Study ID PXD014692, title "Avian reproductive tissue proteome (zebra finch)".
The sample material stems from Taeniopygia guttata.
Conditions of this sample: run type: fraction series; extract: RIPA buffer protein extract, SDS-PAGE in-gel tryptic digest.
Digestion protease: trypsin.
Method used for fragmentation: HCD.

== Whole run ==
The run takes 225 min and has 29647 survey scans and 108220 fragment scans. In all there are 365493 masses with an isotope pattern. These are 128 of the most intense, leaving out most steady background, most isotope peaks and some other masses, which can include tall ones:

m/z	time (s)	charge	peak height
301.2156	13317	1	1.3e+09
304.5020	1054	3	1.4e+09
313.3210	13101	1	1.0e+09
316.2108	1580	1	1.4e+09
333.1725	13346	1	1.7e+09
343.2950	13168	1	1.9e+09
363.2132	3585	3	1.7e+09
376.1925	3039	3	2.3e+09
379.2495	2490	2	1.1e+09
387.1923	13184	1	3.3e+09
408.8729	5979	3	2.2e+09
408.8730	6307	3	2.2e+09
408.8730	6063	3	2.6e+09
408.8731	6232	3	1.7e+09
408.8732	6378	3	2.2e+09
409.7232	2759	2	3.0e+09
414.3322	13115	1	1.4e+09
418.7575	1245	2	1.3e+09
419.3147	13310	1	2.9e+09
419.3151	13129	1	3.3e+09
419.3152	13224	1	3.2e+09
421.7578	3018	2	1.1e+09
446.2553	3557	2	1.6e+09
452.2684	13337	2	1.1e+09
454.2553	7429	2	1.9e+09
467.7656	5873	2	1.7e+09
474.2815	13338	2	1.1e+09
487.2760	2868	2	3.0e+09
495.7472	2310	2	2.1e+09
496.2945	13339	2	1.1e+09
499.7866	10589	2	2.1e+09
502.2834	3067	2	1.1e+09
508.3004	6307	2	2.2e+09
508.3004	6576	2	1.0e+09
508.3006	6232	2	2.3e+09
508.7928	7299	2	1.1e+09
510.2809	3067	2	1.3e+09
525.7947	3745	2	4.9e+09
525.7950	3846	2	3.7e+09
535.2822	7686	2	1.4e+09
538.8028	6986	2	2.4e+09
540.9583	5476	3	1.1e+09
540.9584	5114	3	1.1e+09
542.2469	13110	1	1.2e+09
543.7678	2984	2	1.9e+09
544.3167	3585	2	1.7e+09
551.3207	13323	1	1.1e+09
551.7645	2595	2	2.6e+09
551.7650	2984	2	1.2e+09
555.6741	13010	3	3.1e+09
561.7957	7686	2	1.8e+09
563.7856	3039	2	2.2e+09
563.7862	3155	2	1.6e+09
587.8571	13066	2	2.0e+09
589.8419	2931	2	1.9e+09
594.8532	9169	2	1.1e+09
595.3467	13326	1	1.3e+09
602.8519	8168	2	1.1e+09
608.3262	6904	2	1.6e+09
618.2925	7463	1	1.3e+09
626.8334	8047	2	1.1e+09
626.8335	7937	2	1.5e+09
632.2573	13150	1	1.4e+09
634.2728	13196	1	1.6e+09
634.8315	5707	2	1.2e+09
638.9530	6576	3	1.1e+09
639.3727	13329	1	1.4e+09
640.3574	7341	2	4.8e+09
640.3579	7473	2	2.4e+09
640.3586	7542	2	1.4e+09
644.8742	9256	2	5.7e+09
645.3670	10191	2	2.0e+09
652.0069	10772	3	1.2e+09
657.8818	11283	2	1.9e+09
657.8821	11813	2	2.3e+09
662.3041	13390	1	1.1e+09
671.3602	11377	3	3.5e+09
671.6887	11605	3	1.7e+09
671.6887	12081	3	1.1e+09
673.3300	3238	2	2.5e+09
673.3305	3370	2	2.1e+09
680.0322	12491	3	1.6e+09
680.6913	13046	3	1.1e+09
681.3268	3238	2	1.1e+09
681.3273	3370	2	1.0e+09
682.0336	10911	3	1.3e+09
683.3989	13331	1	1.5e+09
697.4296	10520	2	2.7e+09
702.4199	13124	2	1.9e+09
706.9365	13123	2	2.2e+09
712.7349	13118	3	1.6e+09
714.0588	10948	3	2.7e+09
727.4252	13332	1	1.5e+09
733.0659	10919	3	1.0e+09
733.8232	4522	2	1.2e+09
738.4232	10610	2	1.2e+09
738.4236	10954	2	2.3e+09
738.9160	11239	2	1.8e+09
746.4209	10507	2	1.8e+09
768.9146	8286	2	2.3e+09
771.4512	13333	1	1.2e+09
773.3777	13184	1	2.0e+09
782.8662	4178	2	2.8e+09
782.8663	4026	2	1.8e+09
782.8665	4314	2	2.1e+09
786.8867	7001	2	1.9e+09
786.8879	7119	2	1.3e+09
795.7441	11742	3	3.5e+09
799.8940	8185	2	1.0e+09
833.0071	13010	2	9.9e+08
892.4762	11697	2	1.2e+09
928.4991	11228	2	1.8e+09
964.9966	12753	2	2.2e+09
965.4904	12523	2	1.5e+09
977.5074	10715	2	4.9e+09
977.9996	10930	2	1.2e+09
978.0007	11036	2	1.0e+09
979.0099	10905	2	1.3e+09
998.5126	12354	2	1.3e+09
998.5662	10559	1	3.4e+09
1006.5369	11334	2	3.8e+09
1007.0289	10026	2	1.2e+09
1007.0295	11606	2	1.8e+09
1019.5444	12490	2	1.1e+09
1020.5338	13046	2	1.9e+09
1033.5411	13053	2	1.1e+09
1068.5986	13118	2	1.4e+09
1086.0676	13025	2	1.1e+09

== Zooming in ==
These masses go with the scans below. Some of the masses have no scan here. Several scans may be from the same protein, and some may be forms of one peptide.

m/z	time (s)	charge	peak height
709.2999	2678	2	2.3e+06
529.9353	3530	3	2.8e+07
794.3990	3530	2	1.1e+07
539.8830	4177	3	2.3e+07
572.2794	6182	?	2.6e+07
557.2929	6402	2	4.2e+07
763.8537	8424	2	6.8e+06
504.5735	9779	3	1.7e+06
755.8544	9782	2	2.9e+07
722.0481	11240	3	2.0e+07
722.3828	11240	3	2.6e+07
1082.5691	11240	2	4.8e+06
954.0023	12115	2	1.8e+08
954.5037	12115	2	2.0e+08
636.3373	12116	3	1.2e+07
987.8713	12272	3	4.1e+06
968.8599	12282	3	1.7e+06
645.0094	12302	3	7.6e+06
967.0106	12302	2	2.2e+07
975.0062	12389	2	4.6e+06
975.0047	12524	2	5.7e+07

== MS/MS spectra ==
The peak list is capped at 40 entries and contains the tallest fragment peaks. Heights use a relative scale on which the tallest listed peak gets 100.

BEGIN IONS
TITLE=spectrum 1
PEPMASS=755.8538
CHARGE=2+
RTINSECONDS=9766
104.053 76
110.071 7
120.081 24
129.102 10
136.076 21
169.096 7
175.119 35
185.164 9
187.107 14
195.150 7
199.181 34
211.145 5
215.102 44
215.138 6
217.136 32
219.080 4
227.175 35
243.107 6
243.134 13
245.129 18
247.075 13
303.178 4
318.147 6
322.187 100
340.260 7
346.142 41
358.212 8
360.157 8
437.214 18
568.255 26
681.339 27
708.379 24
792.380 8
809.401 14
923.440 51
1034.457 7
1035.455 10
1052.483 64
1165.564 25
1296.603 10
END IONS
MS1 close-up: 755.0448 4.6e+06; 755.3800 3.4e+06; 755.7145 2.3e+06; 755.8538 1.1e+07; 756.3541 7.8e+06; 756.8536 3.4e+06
Peptide: VDMLENQIMDFR
Probability: 0.99
Source protein: Glutathione S-transferase (LOC115490595, A0A674G974)
Ion assignments: imm. M = 104.053, imm. F = 120.081, y1 = 175.119, a2 = 187.107, b2 = 215.102, int. LE-28 = 215.138, int. ML-28 = 217.136, int. DM-28 = 219.080, int. NQ = 243.107, int. LE = 243.134, int. ML = 245.129, int. DM = 247.075, a3 = 318.147, y2 = 322.187, b3 = 346.142, int. DML = 360.157, y3 = 437.214, y4 = 568.255, y5 = 681.339, y6 = 809.401, y7 = 923.440, y8-17 = 1035.455, y8 = 1052.483, y9 = 1165.564, y10 = 1296.603

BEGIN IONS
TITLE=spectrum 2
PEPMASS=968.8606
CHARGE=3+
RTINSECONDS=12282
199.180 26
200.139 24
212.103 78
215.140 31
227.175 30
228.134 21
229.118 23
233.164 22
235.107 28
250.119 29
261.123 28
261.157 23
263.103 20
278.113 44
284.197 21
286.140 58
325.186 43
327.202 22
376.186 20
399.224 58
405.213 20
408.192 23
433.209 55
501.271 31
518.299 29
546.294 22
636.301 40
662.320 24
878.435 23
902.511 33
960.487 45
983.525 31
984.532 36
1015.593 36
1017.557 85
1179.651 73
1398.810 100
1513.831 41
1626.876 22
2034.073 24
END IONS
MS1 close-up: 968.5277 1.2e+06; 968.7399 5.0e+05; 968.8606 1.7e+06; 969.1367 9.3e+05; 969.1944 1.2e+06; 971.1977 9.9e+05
Peptide: LGLDFPNLPYFIDGPTKLTQSNAILR selected as M+1
Probability: 0.90
Source protein: Glutathione S-transferase (LOC115490595, A0A674G974)
Ion assignments: b3 = 284.197, int. GLD = 286.140, int. PNL = 325.186, int. PTK = 327.202, int. LDF = 376.186, b4 = 399.224, int. PYF = 408.192, int. GLDF = 433.209, a5 = 518.299, b5 = 546.294, int. PYFID = 636.301, y8 = 902.511, y9 = 1015.593, y18(2+) = 1017.557, y21(2+) = 1179.651, y13 = 1398.810, y14 = 1513.831, y18 = 2034.073

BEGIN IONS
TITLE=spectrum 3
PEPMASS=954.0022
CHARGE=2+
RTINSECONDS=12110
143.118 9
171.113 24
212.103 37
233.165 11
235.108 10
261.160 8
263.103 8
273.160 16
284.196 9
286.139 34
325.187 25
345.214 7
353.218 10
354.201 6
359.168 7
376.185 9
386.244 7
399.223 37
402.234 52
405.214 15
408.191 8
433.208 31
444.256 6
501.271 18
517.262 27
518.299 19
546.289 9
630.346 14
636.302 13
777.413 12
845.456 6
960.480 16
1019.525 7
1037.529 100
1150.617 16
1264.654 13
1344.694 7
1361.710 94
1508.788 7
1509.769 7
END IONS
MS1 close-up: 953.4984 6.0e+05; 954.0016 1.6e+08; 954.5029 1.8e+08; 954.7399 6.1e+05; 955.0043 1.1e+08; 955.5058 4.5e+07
Peptide: LGLDFPNLPYFIDGPTK
Probability: 0.99
Source protein: Glutathione S-transferase (LOC115490595, A0A674G974)
Ion assignments: a2 = 143.118, b2 = 171.113, int. PN = 212.103, int. FI-28 = 233.165, int. DF-28 = 235.108, int. FI = 261.160, int. DF = 263.103, b3 = 284.196, int. GLD = 286.139, int. PNL = 325.187, y3 = 345.214, int. LDF = 376.185, b4 = 399.223, y4 = 402.234, int. PYF = 408.191, int. GLDF = 433.208, y5 = 517.262, a5 = 518.299, b5 = 546.289, y6 = 630.346, int. PYFID = 636.302, y7 = 777.413, y9-18 = 1019.525, y9 = 1037.529, y10 = 1150.617, y11 = 1264.654, y12-17 = 1344.694, y12 = 1361.710, y13 = 1508.788

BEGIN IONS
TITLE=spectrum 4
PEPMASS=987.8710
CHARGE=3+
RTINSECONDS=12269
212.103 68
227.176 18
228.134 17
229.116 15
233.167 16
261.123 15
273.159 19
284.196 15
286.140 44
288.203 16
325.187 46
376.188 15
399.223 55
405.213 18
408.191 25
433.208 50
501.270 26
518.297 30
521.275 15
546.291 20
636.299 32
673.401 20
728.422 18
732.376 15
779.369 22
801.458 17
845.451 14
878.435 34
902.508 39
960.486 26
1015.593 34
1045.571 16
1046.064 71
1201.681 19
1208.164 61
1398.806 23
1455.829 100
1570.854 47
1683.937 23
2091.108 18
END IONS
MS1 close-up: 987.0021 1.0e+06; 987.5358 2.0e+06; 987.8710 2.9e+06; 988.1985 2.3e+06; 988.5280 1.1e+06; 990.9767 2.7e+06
Peptide: LGLDFPNLPYFIDGPTK[+58.0055]LTQSNAILR
Probability: 0.30
Other contenders: something else - 0.70
Source protein: Glutathione S-transferase (LOC115490595, A0A674G974), if the peptide is right
Ion assignments: b3 = 284.196, y2 = 288.203, b4 = 399.223, a5 = 518.297, b5 = 546.291, y6 = 673.401, y7 = 801.458, y8 = 902.508, y9 = 1015.593, y10 = 1201.681

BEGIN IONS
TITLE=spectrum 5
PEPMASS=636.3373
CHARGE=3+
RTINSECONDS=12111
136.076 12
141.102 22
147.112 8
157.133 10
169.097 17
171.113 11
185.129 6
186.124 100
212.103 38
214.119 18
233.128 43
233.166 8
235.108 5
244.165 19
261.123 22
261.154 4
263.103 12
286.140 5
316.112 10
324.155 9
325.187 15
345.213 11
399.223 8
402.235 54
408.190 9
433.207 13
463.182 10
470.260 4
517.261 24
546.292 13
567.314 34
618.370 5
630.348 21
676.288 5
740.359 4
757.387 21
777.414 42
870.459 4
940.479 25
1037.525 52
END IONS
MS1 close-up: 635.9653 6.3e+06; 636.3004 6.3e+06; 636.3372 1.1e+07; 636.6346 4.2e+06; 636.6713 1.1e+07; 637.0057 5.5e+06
The same neutral mass as scan 3, in a different charge state and at about the same time. The peaks in common include scan 3's b4, b5, y3, y4, y5, y6, y7 and y9.
Peptide: LGLDFPNLPYFIDGPTK
Probability: 0.99
Source protein: Glutathione S-transferase (LOC115490595, A0A674G974)
Ion assignments: imm. Y = 136.076, y1 = 147.112, b2 = 171.113, int. PN = 212.103, int. PY-28 = 233.128, int. DF-28 = 235.108, int. PY = 261.123, int. DF = 263.103, int. GLD = 286.140, int. PNL = 325.187, y3 = 345.213, b4 = 399.223, y4 = 402.235, int. PYF = 408.190, int. GLDF = 433.207, y5 = 517.261, b5 = 546.292, y6 = 630.348, b7-17 = 740.359, b7 = 757.387, y7 = 777.414, y8 = 940.479, y9 = 1037.525

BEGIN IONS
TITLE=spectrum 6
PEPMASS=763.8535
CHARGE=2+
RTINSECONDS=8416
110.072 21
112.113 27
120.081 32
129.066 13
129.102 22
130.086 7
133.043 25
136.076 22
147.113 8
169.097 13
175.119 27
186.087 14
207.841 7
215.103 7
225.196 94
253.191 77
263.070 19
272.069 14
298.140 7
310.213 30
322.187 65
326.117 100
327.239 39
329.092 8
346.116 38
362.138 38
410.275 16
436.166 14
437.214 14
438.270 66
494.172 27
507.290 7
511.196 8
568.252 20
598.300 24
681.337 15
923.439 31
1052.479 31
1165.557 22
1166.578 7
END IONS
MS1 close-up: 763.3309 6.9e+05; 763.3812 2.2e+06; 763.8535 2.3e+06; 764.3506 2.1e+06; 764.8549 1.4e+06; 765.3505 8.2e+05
Against scan 1, this peptide measures about 16.00 Da heavier. Shared peaks include that scan's y1, y2, y3, y4, y5, y7, y8 and y9. Moved by the same mass: scan 1's b3 to 362.138.
Peptide: VDM[+15.9949]LENQIMDFR
Probability: 0.99
Source protein: Glutathione S-transferase (LOC115490595, A0A674G974)
Ion assignments: imm. F = 120.081, y1 = 175.119, b2 = 215.103, b3-64 = 298.140, y2 = 322.187, b3 = 362.138, y3 = 437.214, y4 = 568.252, y5 = 681.337, y7 = 923.439, y8 = 1052.479, y9 = 1165.557

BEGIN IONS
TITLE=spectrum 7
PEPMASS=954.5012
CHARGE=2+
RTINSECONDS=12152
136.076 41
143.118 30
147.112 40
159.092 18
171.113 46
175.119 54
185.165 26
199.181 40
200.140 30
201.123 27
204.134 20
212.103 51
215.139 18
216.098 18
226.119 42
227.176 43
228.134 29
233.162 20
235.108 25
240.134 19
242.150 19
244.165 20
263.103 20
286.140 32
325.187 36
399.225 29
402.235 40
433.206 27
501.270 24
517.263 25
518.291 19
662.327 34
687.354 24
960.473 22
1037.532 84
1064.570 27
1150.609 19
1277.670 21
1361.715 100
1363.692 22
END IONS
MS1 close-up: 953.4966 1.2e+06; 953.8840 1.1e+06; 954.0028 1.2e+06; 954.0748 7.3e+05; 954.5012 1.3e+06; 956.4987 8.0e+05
Peptide: LGLDFPNLPYFIDGPTK selected as M+1
Probability: 0.99
Source protein: Glutathione S-transferase (LOC115490595, A0A674G974)
Ion assignments: imm. Y = 136.076, a2 = 143.118, y1 = 147.112, b2 = 171.113, int. GLD = 286.140, int. PNL = 325.187, b4 = 399.225, y4 = 402.235, int. GLDF = 433.206, y5 = 517.263, y9 = 1037.532, y10 = 1150.609, b11 = 1277.670, y12 = 1361.715

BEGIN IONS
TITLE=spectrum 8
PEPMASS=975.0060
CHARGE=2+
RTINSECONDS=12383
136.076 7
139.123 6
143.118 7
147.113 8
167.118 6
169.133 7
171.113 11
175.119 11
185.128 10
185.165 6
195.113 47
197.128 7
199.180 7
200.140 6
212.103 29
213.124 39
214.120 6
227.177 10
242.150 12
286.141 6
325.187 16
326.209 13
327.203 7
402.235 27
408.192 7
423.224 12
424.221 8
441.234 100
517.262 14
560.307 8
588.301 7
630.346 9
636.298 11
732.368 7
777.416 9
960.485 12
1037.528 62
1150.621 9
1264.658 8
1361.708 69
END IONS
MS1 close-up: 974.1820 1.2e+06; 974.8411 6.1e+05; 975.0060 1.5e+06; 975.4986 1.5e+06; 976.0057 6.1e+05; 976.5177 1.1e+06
Against scan 5, the neutral mass is about 42.01 Da heavier. The peaks in common include scan 5's y1, y4, y5, y6, y7 and y9. Moved by the same mass: that scan's b2 to 213.124, b4 to 441.234, b5 to 588.301.
Peptide: [+42.0106]-LGLDFPNLPYFIDGPTK
Probability: 0.85
Other contenders: something else - 0.15
Source protein: Glutathione S-transferase (LOC115490595, A0A674G974)
Ion assignments: imm. Y = 136.076, int. GL-28 = 143.118, y1 = 147.113, int. GL = 171.113, a2 = 185.128, b2-18 = 195.113, int. PN = 212.103, b2 = 213.124, int. GLD = 286.141, int. PNL = 325.187, b3 = 326.209, y3-18 = 327.203, y4 = 402.235, int. PYF = 408.192, b4-18 = 423.224, int. YFI = 424.221, b4 = 441.234, y5 = 517.262, a5 = 560.307, b5 = 588.301, y6 = 630.346, int. PNLPYF = 732.368, y7 = 777.416, y9 = 1037.528, y10 = 1150.621, y11 = 1264.658, y12 = 1361.708

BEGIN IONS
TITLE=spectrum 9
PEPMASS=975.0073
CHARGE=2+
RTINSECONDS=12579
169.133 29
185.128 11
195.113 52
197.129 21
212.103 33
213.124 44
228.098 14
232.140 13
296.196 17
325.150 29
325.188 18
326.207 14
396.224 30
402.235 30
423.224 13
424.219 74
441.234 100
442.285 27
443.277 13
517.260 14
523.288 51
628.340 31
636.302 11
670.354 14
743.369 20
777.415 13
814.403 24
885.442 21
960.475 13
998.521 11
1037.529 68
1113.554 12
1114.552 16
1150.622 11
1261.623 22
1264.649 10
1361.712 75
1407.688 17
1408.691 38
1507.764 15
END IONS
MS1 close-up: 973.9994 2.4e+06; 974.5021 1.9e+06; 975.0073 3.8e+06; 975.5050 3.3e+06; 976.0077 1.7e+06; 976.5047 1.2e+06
The same precursor as scan 8, but 3 min later. Recurring here: scan 8's b4, y4, y5, y7, y9, y10, y11 and y12.
Peptide: [+42.0106]-LGLDFPNLPYFIDGPTK
Probability: 0.85
Other contenders: something else - 0.15
Source protein: Glutathione S-transferase (LOC115490595, A0A674G974)
Ion assignments: a2 = 185.128, b2-18 = 195.113, int. PN = 212.103, b2 = 213.124, int. PNL = 325.188, b3 = 326.207, y4 = 402.235, b4-18 = 423.224, b4 = 441.234, y5 = 517.260, int. PYFID = 636.302, y7 = 777.415, y9 = 1037.529, y10 = 1150.622, y11 = 1264.649, y12 = 1361.712

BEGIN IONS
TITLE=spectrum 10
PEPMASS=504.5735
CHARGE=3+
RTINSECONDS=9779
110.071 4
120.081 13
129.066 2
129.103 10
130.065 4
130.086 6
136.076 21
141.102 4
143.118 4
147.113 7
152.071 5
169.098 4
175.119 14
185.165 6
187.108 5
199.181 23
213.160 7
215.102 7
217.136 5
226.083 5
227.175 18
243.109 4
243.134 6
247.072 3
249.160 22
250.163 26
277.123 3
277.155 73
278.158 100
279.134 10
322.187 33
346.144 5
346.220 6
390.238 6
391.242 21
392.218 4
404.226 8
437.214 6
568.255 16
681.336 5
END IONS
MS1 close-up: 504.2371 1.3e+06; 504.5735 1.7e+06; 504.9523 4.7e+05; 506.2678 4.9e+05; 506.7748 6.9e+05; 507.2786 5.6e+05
Peptide: VDMLENQIMDFR selected as M+1
Probability: 0.98
Source protein: Glutathione S-transferase (LOC115490595, A0A674G974)
Ion assignments: imm. F = 120.081, y1 = 175.119, a2 = 187.108, b2 = 215.102, y2 = 322.187, b3 = 346.144, y3 = 437.214, y4 = 568.255, y5 = 681.336

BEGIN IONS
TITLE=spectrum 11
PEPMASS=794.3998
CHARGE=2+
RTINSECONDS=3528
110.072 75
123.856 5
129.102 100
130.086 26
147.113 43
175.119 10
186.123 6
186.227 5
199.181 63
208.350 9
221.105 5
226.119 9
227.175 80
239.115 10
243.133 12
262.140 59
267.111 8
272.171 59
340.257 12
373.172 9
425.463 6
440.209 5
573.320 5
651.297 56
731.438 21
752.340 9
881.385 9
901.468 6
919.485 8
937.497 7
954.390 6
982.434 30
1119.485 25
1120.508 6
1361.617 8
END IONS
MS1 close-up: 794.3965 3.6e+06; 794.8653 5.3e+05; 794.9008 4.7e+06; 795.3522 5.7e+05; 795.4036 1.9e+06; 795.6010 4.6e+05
Peptide: LLLEHTETPYEDK
Probability: 0.99
Source protein: Glutathione S-transferase (LOC115490595, A0A674G974)
Ion assignments: imm. H = 110.072, y1-18 = 129.102, y1-17 = 130.086, y1 = 147.113, a2 = 199.181, int. HT-18 = 221.105, b2 = 227.175, int. HT = 239.115, int. LE = 243.133, y2 = 262.140, int. EH = 267.111, b3 = 340.257, y3-18 = 373.172, y5 = 651.297, y6 = 752.340, y7 = 881.385, b8-18 = 919.485, b8 = 937.497, y8 = 982.434, y9 = 1119.485, y11 = 1361.617

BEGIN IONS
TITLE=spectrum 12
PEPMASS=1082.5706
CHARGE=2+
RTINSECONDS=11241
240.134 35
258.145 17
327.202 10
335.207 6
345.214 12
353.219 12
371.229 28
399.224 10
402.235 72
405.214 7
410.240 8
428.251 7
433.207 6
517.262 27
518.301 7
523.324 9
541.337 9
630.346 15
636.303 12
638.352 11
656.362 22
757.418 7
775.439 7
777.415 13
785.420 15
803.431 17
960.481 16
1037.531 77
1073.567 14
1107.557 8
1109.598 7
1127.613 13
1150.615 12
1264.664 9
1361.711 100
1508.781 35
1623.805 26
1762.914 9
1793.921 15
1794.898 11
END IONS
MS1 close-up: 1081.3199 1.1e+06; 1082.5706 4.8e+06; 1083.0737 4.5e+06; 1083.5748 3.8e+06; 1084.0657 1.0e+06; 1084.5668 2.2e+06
Compared with scan 5, the neutral mass is about 257.14 Da heavier. The peaks in common include that scan's y3, y4, y5, y6, y7 and y9. Moved by the same mass: that scan's b2 to 428.251 (b4 here), b4 to 656.362 (b6 here), b5 to 803.431 (b7 here).
Peptide: EKLGLDFPNLPYFIDGPTK
Probability: 0.99
Source protein: Glutathione S-transferase (LOC115490595, A0A674G974)
Ion assignments: b2-18 = 240.134, b2 = 258.145, y3-18 = 327.202, y3 = 345.214, b3-18 = 353.219, b3 = 371.229, int. LGLD = 399.224, y4 = 402.235, b4-18 = 410.240, b4 = 428.251, int. GLDF = 433.207, y5 = 517.262, b5-18 = 523.324, b5 = 541.337, y6 = 630.346, int. PYFID = 636.303, b6-18 = 638.352, b6 = 656.362, a7 = 775.439, y7 = 777.415, b7-18 = 785.420, b7 = 803.431, y9 = 1037.531, p-18(2+) = 1073.567, b10-18 = 1109.598, b10 = 1127.613, y10 = 1150.615, y11 = 1264.664, y12 = 1361.711, y13 = 1508.781, y14 = 1623.805, b15 = 1762.914, y16 = 1793.921

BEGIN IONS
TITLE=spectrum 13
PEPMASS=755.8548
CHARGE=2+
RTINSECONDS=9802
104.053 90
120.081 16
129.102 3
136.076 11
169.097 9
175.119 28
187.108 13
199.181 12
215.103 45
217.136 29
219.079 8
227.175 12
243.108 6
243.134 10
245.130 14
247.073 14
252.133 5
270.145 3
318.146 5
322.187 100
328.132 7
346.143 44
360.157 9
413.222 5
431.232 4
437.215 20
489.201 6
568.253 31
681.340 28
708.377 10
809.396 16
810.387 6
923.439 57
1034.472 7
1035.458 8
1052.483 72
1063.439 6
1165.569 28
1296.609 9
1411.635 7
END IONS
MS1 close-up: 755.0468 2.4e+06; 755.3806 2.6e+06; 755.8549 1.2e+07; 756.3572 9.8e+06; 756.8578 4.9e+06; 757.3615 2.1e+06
The same precursor as scan 1. Recurring here: that scan's y3, y4, y5, y6, y7, y8, y9 and y10.
Peptide: VDMLENQIMDFR
Probability: 0.99
Source protein: Glutathione S-transferase (LOC115490595, A0A674G974)
Ion assignments: imm. M = 104.053, imm. F = 120.081, y1 = 175.119, a2 = 187.108, b2 = 215.103, int. ML-28 = 217.136, int. DM-28 = 219.079, int. NQ = 243.108, int. LE = 243.134, int. ML = 245.130, int. DM = 247.073, a3 = 318.146, y2 = 322.187, b3-18 = 328.132, b3 = 346.143, int. DML = 360.157, y3 = 437.215, int. DMLE = 489.201, y4 = 568.253, y5 = 681.340, y6 = 809.396, y7 = 923.439, y8-18 = 1034.472, y8-17 = 1035.458, y8 = 1052.483, y9 = 1165.569, y10 = 1296.609, y11 = 1411.635

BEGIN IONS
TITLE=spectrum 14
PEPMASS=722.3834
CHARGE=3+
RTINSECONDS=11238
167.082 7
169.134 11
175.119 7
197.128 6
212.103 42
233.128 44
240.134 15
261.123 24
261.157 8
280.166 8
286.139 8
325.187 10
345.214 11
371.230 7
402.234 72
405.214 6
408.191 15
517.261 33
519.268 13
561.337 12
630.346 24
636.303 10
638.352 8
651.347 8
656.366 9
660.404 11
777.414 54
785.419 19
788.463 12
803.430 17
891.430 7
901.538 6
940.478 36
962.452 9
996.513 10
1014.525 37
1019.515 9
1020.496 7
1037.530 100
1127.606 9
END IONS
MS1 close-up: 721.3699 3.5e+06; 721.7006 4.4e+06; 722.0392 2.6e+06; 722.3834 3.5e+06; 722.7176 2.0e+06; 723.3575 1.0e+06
Peptide: EKLGLDFPNLPYFIDGPTK selected as M+1
Probability: 0.99
Source protein: Glutathione S-transferase (LOC115490595, A0A674G974)
Ion assignments: int. PN = 212.103, int. PY-28 = 233.128, b2-18 = 240.134, int. PY = 261.123, int. GLD = 286.139, int. PNL = 325.187, y3 = 345.214, b3 = 371.230, y4 = 402.234, int. PYF = 408.191, y5 = 517.261, y9(2+) = 519.268, y6 = 630.346, int. PYFID = 636.303, b6-18 = 638.352, b6 = 656.366, y7 = 777.414, b7-18 = 785.419, b7 = 803.430, y8 = 940.478, b9-18 = 996.513, b9 = 1014.525, y9-18 = 1019.515, y9-17 = 1020.496, y9 = 1037.530, b10 = 1127.606

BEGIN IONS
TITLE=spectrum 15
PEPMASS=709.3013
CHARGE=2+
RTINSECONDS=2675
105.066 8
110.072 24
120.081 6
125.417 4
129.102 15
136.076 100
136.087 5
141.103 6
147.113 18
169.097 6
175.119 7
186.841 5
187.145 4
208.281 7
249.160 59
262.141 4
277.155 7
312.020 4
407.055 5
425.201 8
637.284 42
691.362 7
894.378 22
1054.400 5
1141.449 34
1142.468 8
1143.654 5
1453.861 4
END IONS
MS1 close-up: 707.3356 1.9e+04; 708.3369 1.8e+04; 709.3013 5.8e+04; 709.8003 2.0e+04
Peptide: LYSC[+57.0215]GEAPDYDK
Probability: 0.99
Source protein: Glutathione S-transferase (LOC115490595, A0A674G974)
Ion assignments: y1-18 = 129.102, imm. Y = 136.076, int. AP-28 = 141.103, y1 = 147.113, int. AP = 169.097, a2 = 249.160, y2 = 262.141, b2 = 277.155, y3 = 425.201, y5 = 637.284, y8 = 894.378, y9 = 1054.400, y10 = 1141.449

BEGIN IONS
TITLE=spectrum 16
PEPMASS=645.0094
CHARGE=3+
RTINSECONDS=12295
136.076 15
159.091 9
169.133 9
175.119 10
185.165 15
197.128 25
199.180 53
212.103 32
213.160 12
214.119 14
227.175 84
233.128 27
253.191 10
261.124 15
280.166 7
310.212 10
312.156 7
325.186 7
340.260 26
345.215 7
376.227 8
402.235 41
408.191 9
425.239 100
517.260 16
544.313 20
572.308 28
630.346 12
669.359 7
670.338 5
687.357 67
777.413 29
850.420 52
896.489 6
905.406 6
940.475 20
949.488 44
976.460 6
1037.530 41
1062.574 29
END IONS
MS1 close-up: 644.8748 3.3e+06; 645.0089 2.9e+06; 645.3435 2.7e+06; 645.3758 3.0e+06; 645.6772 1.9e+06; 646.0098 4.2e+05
Against scan 5, this peptide measures about 26.02 Da heavier. The peaks in common include scan 5's y3, y4, y5, y6, y7, y8 and y9. Shifted by that mass: scan 5's b2 to 197.128, b4 to 425.239, b5 to 572.308.
Peptide: [+26.0157]-LGLDFPNLPYFIDGPTK
Probability: 0.90
Source protein: Glutathione S-transferase (LOC115490595, A0A674G974)
Ion assignments: imm. Y = 136.076, a2 = 169.133, b2 = 197.128, b3 = 310.212, int. PNL = 325.186, y3 = 345.215, y4 = 402.235, int. PYF = 408.191, b4 = 425.239, y5 = 517.260, a5 = 544.313, b5 = 572.308, y6 = 630.346, b6 = 669.359, y7 = 777.413, b8 = 896.489, y8 = 940.475, y9 = 1037.530

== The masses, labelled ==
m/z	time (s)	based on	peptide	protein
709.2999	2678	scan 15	LYSC[+57.0215]GEAPDYDK	Glutathione S-transferase (A0A674G974)
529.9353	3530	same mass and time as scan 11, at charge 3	LLLEHTETPYEDK	Glutathione S-transferase (A0A674G974)
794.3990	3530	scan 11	LLLEHTETPYEDK	Glutathione S-transferase (A0A674G974)
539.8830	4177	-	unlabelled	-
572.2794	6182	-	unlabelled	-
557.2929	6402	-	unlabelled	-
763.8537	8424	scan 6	VDM[+15.9949]LENQIMDFR	Glutathione S-transferase (A0A674G974)
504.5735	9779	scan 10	VDMLENQIMDFR selected as M+1	Glutathione S-transferase (A0A674G974)
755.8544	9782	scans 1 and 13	VDMLENQIMDFR	Glutathione S-transferase (A0A674G974)
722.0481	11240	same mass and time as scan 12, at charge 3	EKLGLDFPNLPYFIDGPTK	Glutathione S-transferase (A0A674G974)
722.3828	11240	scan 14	EKLGLDFPNLPYFIDGPTK selected as M+1	Glutathione S-transferase (A0A674G974)
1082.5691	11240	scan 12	EKLGLDFPNLPYFIDGPTK	Glutathione S-transferase (A0A674G974)
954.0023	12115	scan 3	LGLDFPNLPYFIDGPTK	Glutathione S-transferase (A0A674G974)
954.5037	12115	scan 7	LGLDFPNLPYFIDGPTK selected as M+1	Glutathione S-transferase (A0A674G974)
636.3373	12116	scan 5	LGLDFPNLPYFIDGPTK	Glutathione S-transferase (A0A674G974)
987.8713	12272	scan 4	LGLDFPNLPYFIDGPTK[+58.0055]LTQSNAILR (only a guess)	Glutathione S-transferase (A0A674G974), if the peptide is right
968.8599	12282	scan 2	LGLDFPNLPYFIDGPTKLTQSNAILR selected as M+1	Glutathione S-transferase (A0A674G974)
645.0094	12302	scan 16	[+26.0157]-LGLDFPNLPYFIDGPTK	Glutathione S-transferase (A0A674G974)
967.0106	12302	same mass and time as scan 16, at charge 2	[+26.0157]-LGLDFPNLPYFIDGPTK	Glutathione S-transferase (A0A674G974)
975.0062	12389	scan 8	[+42.0106]-LGLDFPNLPYFIDGPTK	Glutathione S-transferase (A0A674G974)
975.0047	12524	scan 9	[+42.0106]-LGLDFPNLPYFIDGPTK	Glutathione S-transferase (A0A674G974)

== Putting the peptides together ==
- Scans 1, 2, 3, 5, 6, 7, 8, 9, 10, 11, 12, 13, 14, 15 and 16: 6 peptides of Glutathione S-transferase (LOC115490595, A0A674G974). These scans cover residues 18-42, 50-77 and 96-107 of its 219 residues. Scan 4 may belong here too.